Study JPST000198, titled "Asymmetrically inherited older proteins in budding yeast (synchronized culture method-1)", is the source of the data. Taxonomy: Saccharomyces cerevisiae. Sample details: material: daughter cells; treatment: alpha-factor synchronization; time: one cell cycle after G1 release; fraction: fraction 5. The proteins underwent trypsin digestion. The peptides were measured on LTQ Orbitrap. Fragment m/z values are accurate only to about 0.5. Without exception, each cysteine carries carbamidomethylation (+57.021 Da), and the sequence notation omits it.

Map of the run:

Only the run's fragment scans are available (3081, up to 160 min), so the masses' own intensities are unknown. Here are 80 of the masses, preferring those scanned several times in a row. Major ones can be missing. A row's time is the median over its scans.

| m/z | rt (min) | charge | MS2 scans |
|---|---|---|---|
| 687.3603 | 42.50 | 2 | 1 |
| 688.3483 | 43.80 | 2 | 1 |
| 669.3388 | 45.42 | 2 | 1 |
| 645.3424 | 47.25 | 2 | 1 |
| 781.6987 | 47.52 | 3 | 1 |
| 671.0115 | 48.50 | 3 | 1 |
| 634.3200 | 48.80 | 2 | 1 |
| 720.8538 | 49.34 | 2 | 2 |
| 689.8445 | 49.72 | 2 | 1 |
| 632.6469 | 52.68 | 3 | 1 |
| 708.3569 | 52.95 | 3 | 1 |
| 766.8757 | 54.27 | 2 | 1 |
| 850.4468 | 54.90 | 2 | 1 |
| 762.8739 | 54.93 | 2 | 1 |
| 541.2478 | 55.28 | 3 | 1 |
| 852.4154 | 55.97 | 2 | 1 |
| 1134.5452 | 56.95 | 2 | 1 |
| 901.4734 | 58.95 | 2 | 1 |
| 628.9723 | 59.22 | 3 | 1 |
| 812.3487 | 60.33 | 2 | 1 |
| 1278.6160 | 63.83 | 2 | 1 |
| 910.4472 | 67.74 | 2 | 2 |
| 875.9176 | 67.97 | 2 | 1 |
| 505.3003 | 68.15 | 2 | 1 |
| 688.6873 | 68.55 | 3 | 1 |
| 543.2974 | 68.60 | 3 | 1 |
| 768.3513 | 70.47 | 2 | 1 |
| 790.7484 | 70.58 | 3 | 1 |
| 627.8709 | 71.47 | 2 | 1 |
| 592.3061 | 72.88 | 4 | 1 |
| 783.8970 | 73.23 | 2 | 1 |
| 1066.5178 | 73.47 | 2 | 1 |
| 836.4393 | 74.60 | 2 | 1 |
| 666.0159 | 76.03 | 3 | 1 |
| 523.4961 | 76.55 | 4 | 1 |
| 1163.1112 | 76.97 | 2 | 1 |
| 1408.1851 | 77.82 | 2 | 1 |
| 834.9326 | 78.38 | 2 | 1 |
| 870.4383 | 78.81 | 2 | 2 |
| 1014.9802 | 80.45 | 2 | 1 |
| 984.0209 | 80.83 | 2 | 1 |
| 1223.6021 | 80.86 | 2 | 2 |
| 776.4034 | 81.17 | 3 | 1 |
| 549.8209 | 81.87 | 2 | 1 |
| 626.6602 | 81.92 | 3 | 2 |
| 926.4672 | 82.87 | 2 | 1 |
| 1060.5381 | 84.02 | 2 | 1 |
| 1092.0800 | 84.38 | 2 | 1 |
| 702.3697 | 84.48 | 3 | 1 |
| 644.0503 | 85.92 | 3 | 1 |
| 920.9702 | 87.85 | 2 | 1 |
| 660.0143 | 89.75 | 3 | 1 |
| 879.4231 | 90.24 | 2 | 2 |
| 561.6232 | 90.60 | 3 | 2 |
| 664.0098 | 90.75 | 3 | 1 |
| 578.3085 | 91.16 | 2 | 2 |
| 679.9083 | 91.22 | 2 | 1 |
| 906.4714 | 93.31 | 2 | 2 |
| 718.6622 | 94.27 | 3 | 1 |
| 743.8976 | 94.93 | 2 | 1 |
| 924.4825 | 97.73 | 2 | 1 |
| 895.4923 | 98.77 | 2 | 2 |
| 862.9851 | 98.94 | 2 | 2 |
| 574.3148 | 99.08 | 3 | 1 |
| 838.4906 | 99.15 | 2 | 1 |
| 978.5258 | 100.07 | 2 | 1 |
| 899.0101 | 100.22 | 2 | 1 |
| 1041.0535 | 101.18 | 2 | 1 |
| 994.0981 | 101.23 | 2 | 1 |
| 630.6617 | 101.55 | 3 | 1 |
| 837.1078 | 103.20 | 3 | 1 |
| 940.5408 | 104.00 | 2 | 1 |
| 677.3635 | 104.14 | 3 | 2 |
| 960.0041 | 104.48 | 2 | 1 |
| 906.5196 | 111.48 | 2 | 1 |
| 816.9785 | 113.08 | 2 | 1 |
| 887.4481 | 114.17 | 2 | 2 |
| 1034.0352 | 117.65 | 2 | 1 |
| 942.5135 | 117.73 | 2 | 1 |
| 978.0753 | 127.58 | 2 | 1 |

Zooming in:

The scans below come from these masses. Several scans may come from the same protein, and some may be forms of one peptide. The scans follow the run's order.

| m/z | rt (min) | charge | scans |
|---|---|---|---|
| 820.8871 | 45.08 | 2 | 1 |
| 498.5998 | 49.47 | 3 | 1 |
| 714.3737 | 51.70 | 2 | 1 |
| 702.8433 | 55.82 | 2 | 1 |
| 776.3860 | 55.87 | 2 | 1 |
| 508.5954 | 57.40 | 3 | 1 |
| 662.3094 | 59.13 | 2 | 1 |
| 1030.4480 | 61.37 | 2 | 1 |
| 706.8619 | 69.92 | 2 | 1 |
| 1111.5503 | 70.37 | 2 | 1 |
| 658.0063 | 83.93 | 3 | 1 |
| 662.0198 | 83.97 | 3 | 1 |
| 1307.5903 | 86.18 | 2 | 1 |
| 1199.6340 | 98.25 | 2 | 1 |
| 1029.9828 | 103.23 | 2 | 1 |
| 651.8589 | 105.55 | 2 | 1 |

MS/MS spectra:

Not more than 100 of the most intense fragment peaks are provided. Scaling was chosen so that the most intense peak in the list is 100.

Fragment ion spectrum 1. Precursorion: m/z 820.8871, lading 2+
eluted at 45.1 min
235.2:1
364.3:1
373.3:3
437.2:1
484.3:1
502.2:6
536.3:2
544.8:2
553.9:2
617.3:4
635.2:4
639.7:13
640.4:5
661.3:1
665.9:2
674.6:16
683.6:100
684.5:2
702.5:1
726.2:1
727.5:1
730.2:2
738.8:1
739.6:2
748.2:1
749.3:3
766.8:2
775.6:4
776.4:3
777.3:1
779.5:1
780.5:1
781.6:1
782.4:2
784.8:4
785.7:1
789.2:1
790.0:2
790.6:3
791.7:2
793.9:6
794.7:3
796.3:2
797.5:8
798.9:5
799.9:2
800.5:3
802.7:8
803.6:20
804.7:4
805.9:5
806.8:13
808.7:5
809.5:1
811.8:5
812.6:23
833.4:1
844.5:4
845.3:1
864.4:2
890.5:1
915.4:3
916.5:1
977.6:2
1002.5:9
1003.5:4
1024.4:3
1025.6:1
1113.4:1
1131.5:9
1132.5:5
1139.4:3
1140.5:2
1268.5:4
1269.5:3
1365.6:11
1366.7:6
Proposed peptide: FQPHESANIDETPR
Reliability: near certain
Ions assigned:
y4+ 502.2
y5+ +D 617.3
y7+ +NI 844.5
y8+ +A 915.4
y9+ +S 1002.5
y10+ +E 1131.5
y12+ +PH 1365.6
y12++ 683.6
b7+ 797.5
b9+ +NI 1024.4
b10+ +D 1139.4
y12-H2O++ 674.6
precursor-NH3++ 812.6
y7+ 13C 845.3
y8+ 13C 916.5
y9+ 13C 1003.5
b9+ 13C 1025.6
y10+ 13C 1132.5
b10+ 13C 1140.5
y12+ 13C 1366.7

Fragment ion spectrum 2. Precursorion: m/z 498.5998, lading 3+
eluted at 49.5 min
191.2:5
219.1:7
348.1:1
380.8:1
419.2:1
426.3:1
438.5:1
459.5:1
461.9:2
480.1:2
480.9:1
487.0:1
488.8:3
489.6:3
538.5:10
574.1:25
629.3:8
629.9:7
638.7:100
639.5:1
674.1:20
Proposed peptide: FAEAAEDTTVAIKK
Reliability: near certain
Ions assigned:
y10++ 538.5
y11++ +A 574.1
y12++ +E 638.7
y13++ +A 674.1
b2+ +FA 219.1
y12-H2O++ 629.3
a2+ 191.2

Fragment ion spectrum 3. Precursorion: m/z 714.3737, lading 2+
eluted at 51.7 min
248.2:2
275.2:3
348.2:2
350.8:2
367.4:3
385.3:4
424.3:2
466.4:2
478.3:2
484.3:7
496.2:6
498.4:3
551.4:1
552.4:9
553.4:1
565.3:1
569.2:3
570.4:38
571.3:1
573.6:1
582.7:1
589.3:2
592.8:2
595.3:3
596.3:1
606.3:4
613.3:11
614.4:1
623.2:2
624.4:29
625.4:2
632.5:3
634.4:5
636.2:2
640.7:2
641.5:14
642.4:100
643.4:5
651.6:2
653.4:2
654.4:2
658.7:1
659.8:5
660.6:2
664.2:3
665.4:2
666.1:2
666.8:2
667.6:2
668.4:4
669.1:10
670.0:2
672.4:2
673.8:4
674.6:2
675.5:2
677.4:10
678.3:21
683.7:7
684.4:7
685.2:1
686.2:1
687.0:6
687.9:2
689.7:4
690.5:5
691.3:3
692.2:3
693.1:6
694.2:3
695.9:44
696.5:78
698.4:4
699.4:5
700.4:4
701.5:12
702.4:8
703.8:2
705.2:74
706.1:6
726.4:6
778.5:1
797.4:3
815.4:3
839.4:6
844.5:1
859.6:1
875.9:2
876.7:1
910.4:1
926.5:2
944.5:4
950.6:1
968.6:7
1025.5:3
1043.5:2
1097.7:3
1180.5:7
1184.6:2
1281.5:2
Proposed peptide: AATSEEILEVHTK
Reliability: near certain
Ions assigned:
y3+ +HTK 385.3
y4+ +V 484.3
y5+ +E 613.3
y6+ +L 726.4
y7+ +I 839.4
y8+ +E 968.6
y9+ +E 1097.7
y10++ +S 592.8
b7+ 702.4
b8+ +L 815.4
b9+ +E 944.5
b10+ +V 1043.5
b11+ +H 1180.5
b12++ +T 641.5
y5-H2O+ 595.3
b7-H2O+ 684.4
b8-H2O+ 797.4
b9-H2O+ 926.5
b10-H2O+ 1025.5
precursor-H2O++ 705.2
y5+ 13C 614.4

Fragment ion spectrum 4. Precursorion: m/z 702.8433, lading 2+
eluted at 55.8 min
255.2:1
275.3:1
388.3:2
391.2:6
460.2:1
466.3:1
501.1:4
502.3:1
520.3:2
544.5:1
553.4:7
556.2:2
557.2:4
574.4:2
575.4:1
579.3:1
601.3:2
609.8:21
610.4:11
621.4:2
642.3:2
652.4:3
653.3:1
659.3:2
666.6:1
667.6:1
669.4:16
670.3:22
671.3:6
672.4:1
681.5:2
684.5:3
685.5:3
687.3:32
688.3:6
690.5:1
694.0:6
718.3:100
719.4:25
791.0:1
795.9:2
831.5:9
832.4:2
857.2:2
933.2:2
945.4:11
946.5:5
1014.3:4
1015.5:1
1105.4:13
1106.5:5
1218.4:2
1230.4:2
Proposed peptide: SVICNIPTESER
Reliability: near certain
Ions assigned:
y3+ +SER 391.2
y6+ +PTE 718.3
y7+ +I 831.5
y8+ +N 945.4
y9+ +C 1105.4
y9++ 553.4
y10+ +I 1218.4
y10++ 609.8
b6+ 687.3
b9+ +PTE 1014.3
b5-NH3+ 557.2
b6-H2O+ 669.4
b6-NH3+ 670.3
precursor-H2O++ 694.0
b6-NH3+ 13C 671.3
b6+ 13C 688.3
y6+ 13C 719.4
y7+ 13C 832.4
y8+ 13C 946.5
b9+ 13C 1015.5
y9+ 13C 1106.5

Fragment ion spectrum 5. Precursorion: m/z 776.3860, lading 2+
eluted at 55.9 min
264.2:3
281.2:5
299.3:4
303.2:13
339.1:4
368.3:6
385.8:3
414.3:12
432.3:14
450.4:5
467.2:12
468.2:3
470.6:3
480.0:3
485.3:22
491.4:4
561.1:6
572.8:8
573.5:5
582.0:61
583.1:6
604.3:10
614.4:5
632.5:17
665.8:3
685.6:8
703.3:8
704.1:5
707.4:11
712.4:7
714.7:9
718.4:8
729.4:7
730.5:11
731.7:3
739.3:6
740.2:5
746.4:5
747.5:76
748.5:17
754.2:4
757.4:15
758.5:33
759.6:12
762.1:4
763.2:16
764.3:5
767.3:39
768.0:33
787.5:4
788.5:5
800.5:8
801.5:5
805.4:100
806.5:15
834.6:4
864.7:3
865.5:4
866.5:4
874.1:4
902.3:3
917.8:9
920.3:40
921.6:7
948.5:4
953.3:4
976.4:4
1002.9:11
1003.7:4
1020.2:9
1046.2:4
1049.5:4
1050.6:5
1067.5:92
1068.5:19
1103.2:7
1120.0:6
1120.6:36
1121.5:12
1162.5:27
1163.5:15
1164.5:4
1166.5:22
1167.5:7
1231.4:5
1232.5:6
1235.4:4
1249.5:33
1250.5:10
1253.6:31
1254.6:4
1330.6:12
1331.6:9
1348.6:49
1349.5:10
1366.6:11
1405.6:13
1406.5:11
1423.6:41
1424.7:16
Proposed peptide: KGISVFDSNGDEVGK
Reliability: near certain
Ions assigned:
y3+ +VGK 303.2
y4+ +E 432.3
y6+ +GD 604.3
y7+ +N 718.4
y8+ +S 805.4
y9+ +D 920.3
y10+ +F 1067.5
y11+ +V 1166.5
y12+ +S 1253.6
y13+ +I 1366.6
y14+ +G 1423.6
y14++ 712.4
b3+ +KGI 299.3
b5+ +SV 485.3
b6+ +F 632.5
b7+ +D 747.5
b8+ +S 834.6
b9+ +N 948.5
b11+ +GD 1120.6
b12+ +E 1249.5
b13+ +V 1348.6
b14+ +G 1405.6
y4-H2O+ 414.3
y8-H2O+ 787.5
y9-H2O+ 902.3
y10-H2O+ 1049.5
b3-H2O+ 281.2
b4-H2O+ 368.3
b5-H2O+ 467.2
b6-H2O+ 614.4
b7-H2O+ 729.4
b7-NH3+ 730.5
b12-H2O+ 1231.4
b12-NH3+ 1232.5
b13-H2O+ 1330.6
b14++ or y14-H2O++ 703.3
precursor-H2O++ 767.3
b7-NH3+ 13C 731.7
b7+ 13C 748.5
y8+ 13C 806.5
y10+ 13C 1068.5
b11+ 13C 1121.5
y11+ 13C 1167.5
b12+ 13C 1250.5
y12+ 13C 1254.6
b13+ 13C 1349.5
b14+ 13C 1406.5
y14+ 13C 1424.7

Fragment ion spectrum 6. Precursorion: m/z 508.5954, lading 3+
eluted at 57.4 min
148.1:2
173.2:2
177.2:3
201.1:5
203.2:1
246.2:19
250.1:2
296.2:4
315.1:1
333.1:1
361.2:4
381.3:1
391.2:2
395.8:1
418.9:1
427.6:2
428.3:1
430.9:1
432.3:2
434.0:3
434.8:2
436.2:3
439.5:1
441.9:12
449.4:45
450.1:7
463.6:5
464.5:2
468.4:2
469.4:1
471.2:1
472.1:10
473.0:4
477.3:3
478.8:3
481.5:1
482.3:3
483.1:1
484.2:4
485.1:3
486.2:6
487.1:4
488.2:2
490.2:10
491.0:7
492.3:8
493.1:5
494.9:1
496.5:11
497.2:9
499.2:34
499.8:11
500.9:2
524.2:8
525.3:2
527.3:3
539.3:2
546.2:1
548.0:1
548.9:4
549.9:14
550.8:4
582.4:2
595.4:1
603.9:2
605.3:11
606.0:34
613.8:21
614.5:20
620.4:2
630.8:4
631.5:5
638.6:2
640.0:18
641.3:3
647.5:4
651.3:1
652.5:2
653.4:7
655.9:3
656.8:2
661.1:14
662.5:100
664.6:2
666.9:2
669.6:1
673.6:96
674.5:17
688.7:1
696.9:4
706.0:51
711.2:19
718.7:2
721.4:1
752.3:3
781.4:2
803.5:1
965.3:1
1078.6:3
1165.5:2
Proposed peptide: LSINVTDKEYDAR
Reliability: near certain
Ions assigned:
y2+ +AR 246.2
y3+ +D 361.2
y4+ +Y 524.2
y6++ +KE 391.2
y8++ +TD 499.2
y9++ +V 548.9
y10++ +N 606.0
y11++ +I 662.5
y11+++ 441.9
y12++ +S 706.0
b2+ +LS 201.1
b5+ +INV 527.3
b10++ 582.4
b11++ +D 640.0
y9-H2O+ 1078.6
b3-H2O+ 296.2
a2+ 173.2
b9-NH3++ or b9-H2O++ 492.3
y4+ 13C 525.3

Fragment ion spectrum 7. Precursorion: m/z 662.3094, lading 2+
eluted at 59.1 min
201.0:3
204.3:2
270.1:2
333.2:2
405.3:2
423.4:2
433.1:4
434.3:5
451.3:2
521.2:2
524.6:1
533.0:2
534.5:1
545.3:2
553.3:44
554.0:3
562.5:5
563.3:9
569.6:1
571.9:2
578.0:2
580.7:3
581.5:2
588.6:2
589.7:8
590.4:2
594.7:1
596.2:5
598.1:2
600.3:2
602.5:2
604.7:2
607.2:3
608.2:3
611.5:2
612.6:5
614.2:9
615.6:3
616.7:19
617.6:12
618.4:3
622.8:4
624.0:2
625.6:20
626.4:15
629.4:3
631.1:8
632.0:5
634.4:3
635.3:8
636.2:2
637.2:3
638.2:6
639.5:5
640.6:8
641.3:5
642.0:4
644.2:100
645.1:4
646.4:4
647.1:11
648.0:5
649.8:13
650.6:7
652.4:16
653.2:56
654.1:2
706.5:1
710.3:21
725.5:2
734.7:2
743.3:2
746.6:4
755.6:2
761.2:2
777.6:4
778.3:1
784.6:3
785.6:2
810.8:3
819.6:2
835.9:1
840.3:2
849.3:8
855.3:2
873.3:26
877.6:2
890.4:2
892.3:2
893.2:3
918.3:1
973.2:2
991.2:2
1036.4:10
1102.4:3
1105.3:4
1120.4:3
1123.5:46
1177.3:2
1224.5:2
Proposed peptide: VTSYYFETEGK
Reliability: near certain
Ions assigned:
y3+ +EGK 333.2
y4+ +T 434.3
y5+ +E 563.3
y6+ +F 710.3
y7+ +Y 873.3
y8+ +Y 1036.4
y9+ +S 1123.5
y10+ +T 1224.5
b2+ +VT 201.0
b5+ +SYY 614.2
b7+ +FE 890.4
b9+ +TE 1120.4
y9-H2O++ 553.3
b3-H2O+ 270.1
b4-H2O+ 433.1
b5-H2O+ 596.2
b9-H2O+ 1102.4
precursor-H2O++ 653.2

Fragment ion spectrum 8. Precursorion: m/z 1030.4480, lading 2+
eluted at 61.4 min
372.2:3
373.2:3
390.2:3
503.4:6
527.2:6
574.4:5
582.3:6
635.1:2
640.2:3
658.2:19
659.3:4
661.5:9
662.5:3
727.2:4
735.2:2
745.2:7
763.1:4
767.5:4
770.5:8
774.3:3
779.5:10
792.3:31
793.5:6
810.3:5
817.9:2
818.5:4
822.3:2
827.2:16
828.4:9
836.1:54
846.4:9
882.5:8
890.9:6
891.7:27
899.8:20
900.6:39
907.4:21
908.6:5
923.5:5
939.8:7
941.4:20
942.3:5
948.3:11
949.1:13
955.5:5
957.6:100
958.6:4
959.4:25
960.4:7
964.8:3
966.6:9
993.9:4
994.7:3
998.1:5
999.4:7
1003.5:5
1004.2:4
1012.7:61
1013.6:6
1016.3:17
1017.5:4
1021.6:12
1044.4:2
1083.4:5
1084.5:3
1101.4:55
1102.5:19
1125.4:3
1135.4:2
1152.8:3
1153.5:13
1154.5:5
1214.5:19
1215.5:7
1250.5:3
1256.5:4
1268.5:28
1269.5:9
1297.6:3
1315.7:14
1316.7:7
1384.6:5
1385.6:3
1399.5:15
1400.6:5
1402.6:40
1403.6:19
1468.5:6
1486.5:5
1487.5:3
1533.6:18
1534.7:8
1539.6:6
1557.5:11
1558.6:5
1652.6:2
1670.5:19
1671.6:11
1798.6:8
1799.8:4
Proposed peptide: MEEHMSTLGHDMSALQDK
Reliability: near certain
Ions assigned:
y4+ 503.4
y6+ +SA 661.5
y7+ +M 792.3
y8+ +D 907.4
y9+ +H 1044.4
y10+ +G 1101.4
y11+ +L 1214.5
y12+ +T 1315.7
y13+ +S 1402.6
y14+ +M 1533.6
y16++ +EH 900.6
b4+ 527.2
b6+ +MS 745.2
b7+ +T 846.4
b8+ +L 959.4
b9+ +G 1016.3
b10+ +H 1153.5
b11+ +D 1268.5
b12+ +M 1399.5
b13+ +S 1486.5
b14+ +A 1557.5
b14++ 779.5
b16+ +LQ 1798.6
b16++ 899.8
b17++ +D 957.6
y7-H2O+ 774.3
y10-H2O+ 1083.4
y12-H2O+ 1297.6
y13-H2O+ 1384.6
b5-H2O+ 640.2
b6-H2O+ 727.2
b8-H2O+ 941.4
b10-H2O+ 1135.4
b11-H2O+ 1250.5
b13-H2O+ 1468.5
b14-H2O+ 1539.6
b15-H2O+ 1652.6
a10+ 1125.4
b5+ or y12++ 658.2
y15++ or b15++ 836.1
b15+ or y15+ 1670.5
precursor-H2O++ 1021.6
y6+ 13C 662.5
y7+ 13C 793.5
y8+ 13C 908.6
b8+ 13C 960.4
b9+ 13C 1017.5
y10+ 13C 1102.5
b10+ 13C 1154.5
y11+ 13C 1215.5
b11+ 13C 1269.5
y12+ 13C 1316.7
b12+ 13C 1400.6
y13+ 13C 1403.6
b13+ 13C 1487.5
y14+ 13C 1534.7
b14+ 13C 1558.6

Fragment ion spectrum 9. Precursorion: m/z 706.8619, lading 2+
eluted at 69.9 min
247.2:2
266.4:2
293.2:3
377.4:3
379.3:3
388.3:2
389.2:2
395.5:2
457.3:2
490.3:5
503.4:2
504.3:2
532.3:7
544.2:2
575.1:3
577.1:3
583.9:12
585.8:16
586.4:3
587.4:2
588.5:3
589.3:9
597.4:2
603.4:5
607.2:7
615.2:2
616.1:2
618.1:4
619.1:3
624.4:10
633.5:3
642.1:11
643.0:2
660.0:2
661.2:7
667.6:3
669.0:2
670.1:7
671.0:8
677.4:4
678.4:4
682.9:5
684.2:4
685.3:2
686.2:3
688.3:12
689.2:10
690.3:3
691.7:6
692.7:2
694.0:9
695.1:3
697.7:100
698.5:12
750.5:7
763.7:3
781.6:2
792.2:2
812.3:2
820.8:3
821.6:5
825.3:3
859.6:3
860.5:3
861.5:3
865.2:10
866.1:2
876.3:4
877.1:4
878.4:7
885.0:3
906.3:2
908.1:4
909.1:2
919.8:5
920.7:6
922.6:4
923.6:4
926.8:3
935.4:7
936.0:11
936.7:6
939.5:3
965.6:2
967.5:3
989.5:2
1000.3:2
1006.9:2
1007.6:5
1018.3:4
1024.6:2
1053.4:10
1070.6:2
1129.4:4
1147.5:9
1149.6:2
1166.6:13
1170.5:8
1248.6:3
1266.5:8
Proposed peptide: none found

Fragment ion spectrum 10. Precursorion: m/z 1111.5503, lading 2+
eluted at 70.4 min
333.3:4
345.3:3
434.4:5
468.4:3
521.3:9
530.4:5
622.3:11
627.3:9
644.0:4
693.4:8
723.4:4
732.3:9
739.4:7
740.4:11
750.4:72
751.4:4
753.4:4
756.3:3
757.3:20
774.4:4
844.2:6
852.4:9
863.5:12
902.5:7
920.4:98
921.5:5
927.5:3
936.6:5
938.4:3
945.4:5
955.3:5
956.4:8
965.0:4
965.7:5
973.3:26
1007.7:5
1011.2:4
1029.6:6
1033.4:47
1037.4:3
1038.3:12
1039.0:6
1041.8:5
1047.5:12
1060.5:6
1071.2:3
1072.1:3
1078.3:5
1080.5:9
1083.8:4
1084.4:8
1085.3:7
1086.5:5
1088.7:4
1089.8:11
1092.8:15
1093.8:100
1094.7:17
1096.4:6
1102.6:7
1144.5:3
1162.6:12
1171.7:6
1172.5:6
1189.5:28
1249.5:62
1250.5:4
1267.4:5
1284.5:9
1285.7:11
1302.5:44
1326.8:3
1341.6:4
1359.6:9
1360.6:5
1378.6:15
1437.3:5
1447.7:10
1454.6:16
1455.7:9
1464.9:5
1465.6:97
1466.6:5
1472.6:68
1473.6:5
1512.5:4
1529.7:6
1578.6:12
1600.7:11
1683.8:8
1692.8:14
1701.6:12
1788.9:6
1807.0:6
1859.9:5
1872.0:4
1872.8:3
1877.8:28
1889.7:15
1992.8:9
Proposed peptide: KTDANNISESEIGIGATSTWK
Reliability: near certain
Ions assigned:
y4+ 521.3
y5+ +T 622.3
y6+ +A 693.4
y7+ +G 750.4
y8+ +I 863.5
y9+ +G 920.4
y10+ +I 1033.4
y11+ +E 1162.6
y12+ +S 1249.5
y13+ +E 1378.6
y14+ +S 1465.6
y15+ +I 1578.6
y16+ +N 1692.8
y17+ +N 1807.0
y18+ +A 1877.8
y19+ +D 1992.8
y20++ +T 1047.5
b6+ 644.0
b7+ +I 757.3
b8+ +S 844.2
b9+ +E 973.3
b10+ +S 1060.5
b11+ +E 1189.5
b12+ +I 1302.5
b13+ +G 1359.6
b14+ +I 1472.6
b15+ +G 1529.7
b16+ +A 1600.7
b17+ +T 1701.6
b19+ +ST 1889.7
y7-H2O+ 732.3
y9-H2O+ 902.5
y11-H2O+ 1144.5
y14-H2O+ 1447.7
y18-H2O+ 1859.9
b6-NH3+ 627.3
b7-H2O+ 739.4
b7-NH3+ 740.4
b9-H2O+ 955.3
b9-NH3+ 956.4
b11-NH3+ 1172.5
b12-H2O+ 1284.5
b13-H2O+ 1341.6
b14-H2O+ 1454.6
b15-NH3+ 1512.5
b17-H2O+ 1683.8
a9+ 945.4
b20++ or y20-H2O++ 1038.3
precursor-H2O++ 1102.6
y7+ 13C 751.4
y9+ 13C 921.5
y12+ 13C 1250.5
b14-H2O+ 13C 1455.7
y14+ 13C 1466.6
b14+ 13C 1473.6

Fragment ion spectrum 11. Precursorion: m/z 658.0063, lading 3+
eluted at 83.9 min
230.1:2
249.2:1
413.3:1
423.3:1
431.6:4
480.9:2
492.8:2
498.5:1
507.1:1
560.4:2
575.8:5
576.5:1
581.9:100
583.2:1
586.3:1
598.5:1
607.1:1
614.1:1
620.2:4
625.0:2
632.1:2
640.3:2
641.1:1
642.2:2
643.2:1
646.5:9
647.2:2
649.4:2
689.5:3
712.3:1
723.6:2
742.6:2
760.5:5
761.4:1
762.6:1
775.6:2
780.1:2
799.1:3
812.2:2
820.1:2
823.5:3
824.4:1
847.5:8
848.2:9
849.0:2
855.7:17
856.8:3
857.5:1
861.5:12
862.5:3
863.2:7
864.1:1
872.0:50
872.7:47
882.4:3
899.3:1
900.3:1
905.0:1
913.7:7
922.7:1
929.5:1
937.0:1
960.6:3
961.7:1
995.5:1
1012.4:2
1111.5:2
Proposed peptide: NDPSLDKEIVTAEHYLK
Reliability: near certain
Ions assigned:
y4+ 560.4
y5+ +E 689.5
y6+ +A 760.5
y7+ +T 861.5
y8+ +V 960.6
y12++ 723.6
y13++ +L 780.1
y14++ +S 823.5
y15++ +P 872.0
y15+++ 581.9
b2+ +ND 230.1
b10+ 1111.5
b14++ 775.6
b16++ +YL 913.7
b8-NH3+ 882.4
b15-H2O++ 848.2
y6+ 13C 761.4
y7+ 13C 862.5
y8+ 13C 961.7

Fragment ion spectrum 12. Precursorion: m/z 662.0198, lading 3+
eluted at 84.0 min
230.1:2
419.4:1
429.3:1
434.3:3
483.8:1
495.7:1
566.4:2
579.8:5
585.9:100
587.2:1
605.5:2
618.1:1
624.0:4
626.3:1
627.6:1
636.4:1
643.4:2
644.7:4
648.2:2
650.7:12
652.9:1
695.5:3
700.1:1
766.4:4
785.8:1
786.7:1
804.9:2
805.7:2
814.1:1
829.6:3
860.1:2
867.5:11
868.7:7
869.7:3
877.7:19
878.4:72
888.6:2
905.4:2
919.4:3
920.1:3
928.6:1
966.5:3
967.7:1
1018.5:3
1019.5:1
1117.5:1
Relative to scan 11, the neutral mass is about 12.04 Da heavier. The peaks in common include that scan's b2+. Shifted by that mass, divided by the ion's charge: scan 11's y14++ to 829.6, y15++ to 878.4, y15+++ to 585.9.
Proposed peptide: NDPSLDK(+6)EIVTAEHYLK(+6)
Reliability: near certain
Ions assigned:
y5+ 695.5
y6+ +A 766.4
y7+ +T 867.5
y7++ 434.3
y8+ +V 966.5
y14++ 829.6
y15++ +P 878.4
y15+++ 585.9
y16+++ +D 624.0
b2+ +ND 230.1
b8+ 905.4
b9+ +I 1018.5
b15++ 860.1
b9+ 13C 1019.5

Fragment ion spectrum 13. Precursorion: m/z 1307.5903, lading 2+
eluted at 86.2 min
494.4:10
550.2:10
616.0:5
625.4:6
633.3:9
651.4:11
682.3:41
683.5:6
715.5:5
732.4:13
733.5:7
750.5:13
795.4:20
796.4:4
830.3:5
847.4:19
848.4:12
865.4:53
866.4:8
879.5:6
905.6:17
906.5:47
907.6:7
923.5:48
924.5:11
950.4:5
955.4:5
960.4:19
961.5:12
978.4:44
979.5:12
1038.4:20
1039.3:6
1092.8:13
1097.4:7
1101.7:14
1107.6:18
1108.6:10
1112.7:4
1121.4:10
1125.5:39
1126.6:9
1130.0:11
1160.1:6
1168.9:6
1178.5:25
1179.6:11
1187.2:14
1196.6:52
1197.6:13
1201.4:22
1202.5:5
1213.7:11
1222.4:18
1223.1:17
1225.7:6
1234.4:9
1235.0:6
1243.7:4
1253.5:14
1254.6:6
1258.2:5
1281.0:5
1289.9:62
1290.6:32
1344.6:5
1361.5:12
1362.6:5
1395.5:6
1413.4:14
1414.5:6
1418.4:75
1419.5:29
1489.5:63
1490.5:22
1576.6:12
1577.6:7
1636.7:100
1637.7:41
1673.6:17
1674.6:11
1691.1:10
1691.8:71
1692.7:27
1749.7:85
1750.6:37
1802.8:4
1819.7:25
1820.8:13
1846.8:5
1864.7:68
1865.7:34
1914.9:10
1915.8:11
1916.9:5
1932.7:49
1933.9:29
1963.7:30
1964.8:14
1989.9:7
Proposed peptide: VAANGHTVDIFAGCYDQIGMSEMK
Reliability: near certain
Ions assigned:
y5+ 625.4
y6+ +G 682.3
y7+ +I 795.4
y8+ +Q 923.5
y9+ +D 1038.4
y10+ +Y 1201.4
y11+ +C 1361.5
y12+ +G 1418.4
y13+ +A 1489.5
y14+ +F 1636.7
y15+ +I 1749.7
y16+ +D 1864.7
y17+ +V 1963.7
y19++ +HT 1101.7
y20++ +G 1130.0
y21++ +N 1187.2
y22++ +A 1222.4
y23++ +A 1258.2
b6+ 550.2
b8+ +TV 750.5
b9+ +D 865.4
b10+ +I 978.4
b11+ +F 1125.5
b12+ +A 1196.6
b13+ +G 1253.5
b15+ +CY 1576.6
b16+ +D 1691.8
b17+ +Q 1819.7
b19+ +IG 1989.9
y16-H2O+ 1846.8
y22-H2O++ 1213.7
b7-H2O+ 633.3
b8-H2O+ 732.4
b9-H2O+ 847.4
b10-H2O+ 960.4
b11-H2O+ 1107.6
b14-H2O+ 1395.5
b16-H2O+ 1673.6
b17-NH3+ 1802.8
b18-H2O+ 1914.9
a10+ 950.4
a11+ 1097.4
b8-H2O+ 13C 733.5
y7+ 13C 796.4
b9+ 13C 866.4
y8+ 13C 924.5
b10+ 13C 979.5
y9+ 13C 1039.3
b11-H2O+ 13C 1108.6
b11+ 13C 1126.6
b12+ 13C 1197.6
y10+ 13C 1202.5
b13+ 13C 1254.6
y11+ 13C 1362.6
y12+ 13C 1419.5
y13+ 13C 1490.5
b15+ 13C 1577.6
y14+ 13C 1637.7
b16-H2O+ 13C 1674.6
b16+ 13C 1692.7
y15+ 13C 1750.6
b17+ 13C 1820.8
y16+ 13C 1865.7
y17+ 13C 1964.8

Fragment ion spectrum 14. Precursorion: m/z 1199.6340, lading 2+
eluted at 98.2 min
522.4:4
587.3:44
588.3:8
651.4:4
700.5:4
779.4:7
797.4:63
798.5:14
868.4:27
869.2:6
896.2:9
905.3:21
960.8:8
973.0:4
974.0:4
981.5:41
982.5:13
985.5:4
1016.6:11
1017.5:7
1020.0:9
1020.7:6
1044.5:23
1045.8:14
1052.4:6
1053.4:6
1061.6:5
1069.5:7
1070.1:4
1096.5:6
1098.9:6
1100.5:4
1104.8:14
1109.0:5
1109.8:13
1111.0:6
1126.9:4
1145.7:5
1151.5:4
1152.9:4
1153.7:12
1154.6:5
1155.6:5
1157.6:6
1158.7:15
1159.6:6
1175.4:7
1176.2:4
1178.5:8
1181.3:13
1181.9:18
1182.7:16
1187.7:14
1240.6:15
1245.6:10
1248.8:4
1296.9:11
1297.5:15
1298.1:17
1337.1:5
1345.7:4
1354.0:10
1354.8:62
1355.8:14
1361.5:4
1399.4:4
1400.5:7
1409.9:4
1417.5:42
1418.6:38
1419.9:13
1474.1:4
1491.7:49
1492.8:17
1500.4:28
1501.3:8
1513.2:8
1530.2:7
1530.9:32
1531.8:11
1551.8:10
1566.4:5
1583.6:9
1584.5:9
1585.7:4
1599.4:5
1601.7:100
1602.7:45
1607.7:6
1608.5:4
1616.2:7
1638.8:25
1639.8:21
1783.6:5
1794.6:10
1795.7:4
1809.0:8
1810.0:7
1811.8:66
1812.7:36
Proposed peptide: FIVTEGIFHNSGDLAPLPELTK
Reliability: near certain
Ions assigned:
y5+ 587.3
y6+ +L 700.5
y7+ +P 797.4
y8+ +A 868.4
y9+ +L 981.5
y10+ +D 1096.5
y11+ +G 1153.7
y12+ +S 1240.6
y13+ +N 1354.8
y14+ +H 1491.7
y15+ +F 1638.8
y17+ +GI 1809.0
y19++ +TE 1020.0
y20++ +V 1069.5
b9+ 1044.5
b10+ +N 1158.7
b11+ +S 1245.6
b13+ +GD 1417.5
b14+ +L 1530.9
b15+ +A 1601.7
b17+ +PL 1811.8
y7-H2O+ 779.4
b13-NH3+ 1400.5
b15-H2O+ 1583.6
a9+ 1016.6
y5+ 13C 588.3
y7+ 13C 798.5
y9+ 13C 982.5
y11+ 13C 1154.6
b10+ 13C 1159.6
y13+ 13C 1355.8
b13+ 13C 1418.6
y14+ 13C 1492.8
b14+ 13C 1531.8
b15-H2O+ 13C 1584.5
b15+ 13C 1602.7
y15+ 13C 1639.8
y17+ 13C 1810.0
b17+ 13C 1812.7

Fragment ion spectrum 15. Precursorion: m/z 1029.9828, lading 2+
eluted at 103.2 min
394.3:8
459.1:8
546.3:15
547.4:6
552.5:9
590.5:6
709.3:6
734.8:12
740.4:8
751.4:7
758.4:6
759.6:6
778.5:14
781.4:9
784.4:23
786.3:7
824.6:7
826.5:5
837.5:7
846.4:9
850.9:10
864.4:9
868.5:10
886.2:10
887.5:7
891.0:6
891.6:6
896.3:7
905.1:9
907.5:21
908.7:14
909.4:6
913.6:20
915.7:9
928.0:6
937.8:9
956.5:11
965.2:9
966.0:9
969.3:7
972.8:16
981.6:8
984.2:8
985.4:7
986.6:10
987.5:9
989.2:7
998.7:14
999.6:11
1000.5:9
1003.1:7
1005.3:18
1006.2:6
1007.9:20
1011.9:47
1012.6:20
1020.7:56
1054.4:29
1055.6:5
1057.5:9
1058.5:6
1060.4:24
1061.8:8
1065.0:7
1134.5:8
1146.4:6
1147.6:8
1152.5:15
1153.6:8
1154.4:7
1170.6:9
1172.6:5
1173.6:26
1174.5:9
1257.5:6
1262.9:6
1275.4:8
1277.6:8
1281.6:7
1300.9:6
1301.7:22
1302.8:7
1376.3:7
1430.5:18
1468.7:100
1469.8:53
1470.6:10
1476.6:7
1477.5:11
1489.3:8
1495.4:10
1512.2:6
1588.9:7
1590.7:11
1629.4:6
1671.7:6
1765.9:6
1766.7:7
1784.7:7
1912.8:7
Proposed peptide: FGYTCEQLFETMSALQK(+6)
Reliability: near certain
Ions assigned:
y3+ +LQK(+6) 394.3
y5+ +SA 552.5
y7+ +TM 784.4
y8+ +E 913.6
y9+ +F 1060.4
y10+ +L 1173.6
y11+ +Q 1301.7
y12+ +E 1430.5
y13+ +C 1590.7
y14++ +T 846.4
y15++ +Y 928.0
y16++ +G 956.5
b6+ 758.4
b7+ +Q 886.2
b9+ +LF 1146.4
b10+ +E 1275.4
y8-NH3+ 896.3
b6-H2O+ 740.4
b7-H2O+ 868.5
b10-H2O+ 1257.5
precursor-H2O++ 1020.7
y10+ 13C 1174.5
y11+ 13C 1302.8

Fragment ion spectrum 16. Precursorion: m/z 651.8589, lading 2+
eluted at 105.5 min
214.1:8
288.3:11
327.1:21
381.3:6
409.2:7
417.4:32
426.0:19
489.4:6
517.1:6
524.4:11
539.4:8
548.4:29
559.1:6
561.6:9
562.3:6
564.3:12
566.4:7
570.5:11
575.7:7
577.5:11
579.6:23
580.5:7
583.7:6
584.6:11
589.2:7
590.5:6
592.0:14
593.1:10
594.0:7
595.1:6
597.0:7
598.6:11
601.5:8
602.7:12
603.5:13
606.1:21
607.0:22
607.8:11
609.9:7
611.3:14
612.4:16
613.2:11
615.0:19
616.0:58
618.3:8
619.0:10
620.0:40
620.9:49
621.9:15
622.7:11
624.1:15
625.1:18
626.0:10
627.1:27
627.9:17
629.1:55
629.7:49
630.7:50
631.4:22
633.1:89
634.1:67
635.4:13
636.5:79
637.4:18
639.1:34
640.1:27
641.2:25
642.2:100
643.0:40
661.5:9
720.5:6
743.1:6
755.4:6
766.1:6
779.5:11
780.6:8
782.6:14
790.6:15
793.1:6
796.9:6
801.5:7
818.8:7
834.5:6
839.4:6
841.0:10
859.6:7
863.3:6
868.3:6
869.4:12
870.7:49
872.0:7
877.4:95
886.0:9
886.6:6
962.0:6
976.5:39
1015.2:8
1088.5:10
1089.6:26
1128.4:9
Proposed peptide: VNLVSEIMELR
Reliability: near certain
Ions assigned:
y2+ +LR 288.3
y3+ +E 417.4
y4+ +M 548.4
y5+ +I 661.5
y7+ +SE 877.4
y8+ +V 976.5
y9+ +L 1089.6
b2+ +VN 214.1
b3+ +L 327.1
b7+ 755.4
b4-NH3+ 409.2
b8-NH3+ 869.4

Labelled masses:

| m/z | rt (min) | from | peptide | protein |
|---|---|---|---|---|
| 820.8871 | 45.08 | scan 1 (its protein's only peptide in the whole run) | FQPHESANIDETPR | PRP18 (rests on one peptide) |
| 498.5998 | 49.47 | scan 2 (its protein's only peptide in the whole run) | FAEAAEDTTVAIKK | SLT2 (rests on one peptide) |
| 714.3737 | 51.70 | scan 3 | AATSEEILEVHTK | HDA1 |
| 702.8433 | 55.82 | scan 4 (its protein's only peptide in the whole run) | SVICNIPTESER | PEX1 (rests on one peptide) |
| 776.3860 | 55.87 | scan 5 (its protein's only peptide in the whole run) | KGISVFDSNGDEVGK | FSF1 (rests on one peptide) |
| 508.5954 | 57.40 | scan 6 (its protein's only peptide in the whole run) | LSINVTDKEYDAR | IES1 (rests on one peptide) |
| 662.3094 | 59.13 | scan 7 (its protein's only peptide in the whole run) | VTSYYFETEGK | COQ1 (rests on one peptide) |
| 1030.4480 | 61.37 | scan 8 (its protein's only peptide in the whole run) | MEEHMSTLGHDMSALQDK | NOG1 (rests on one peptide) |
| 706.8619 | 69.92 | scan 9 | unknown | - |
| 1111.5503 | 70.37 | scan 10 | KTDANNISESEIGIGATSTWK | SEC23 |
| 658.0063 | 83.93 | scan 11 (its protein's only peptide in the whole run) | NDPSLDKEIVTAEHYLK | RGA1 (rests on one peptide) |
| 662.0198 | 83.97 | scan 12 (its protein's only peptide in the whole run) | NDPSLDK(+6)EIVTAEHYLK(+6) | RGA1 (rests on one peptide) |
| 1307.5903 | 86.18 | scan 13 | VAANGHTVDIFAGCYDQIGMSEMK | SEC23 |
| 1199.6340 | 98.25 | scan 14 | FIVTEGIFHNSGDLAPLPELTK | LCB1 |
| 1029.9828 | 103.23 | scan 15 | FGYTCEQLFETMSALQK(+6) | LCB1 |
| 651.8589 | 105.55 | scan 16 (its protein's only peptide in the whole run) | VNLVSEIMELR | NIP100 (rests on one peptide) |

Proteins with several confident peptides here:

- Scans 10 and 13: 2 peptides of Protein transport protein SEC23 (SEC23, P15303). These scans cover residues 336-359 and 426-446 of its 768 residues.
- Scans 14 and 15: 2 peptides of Serine palmitoyltransferase 1 (LCB1, P25045). These scans cover residues 287-308 and 458-474 of its 558 residues.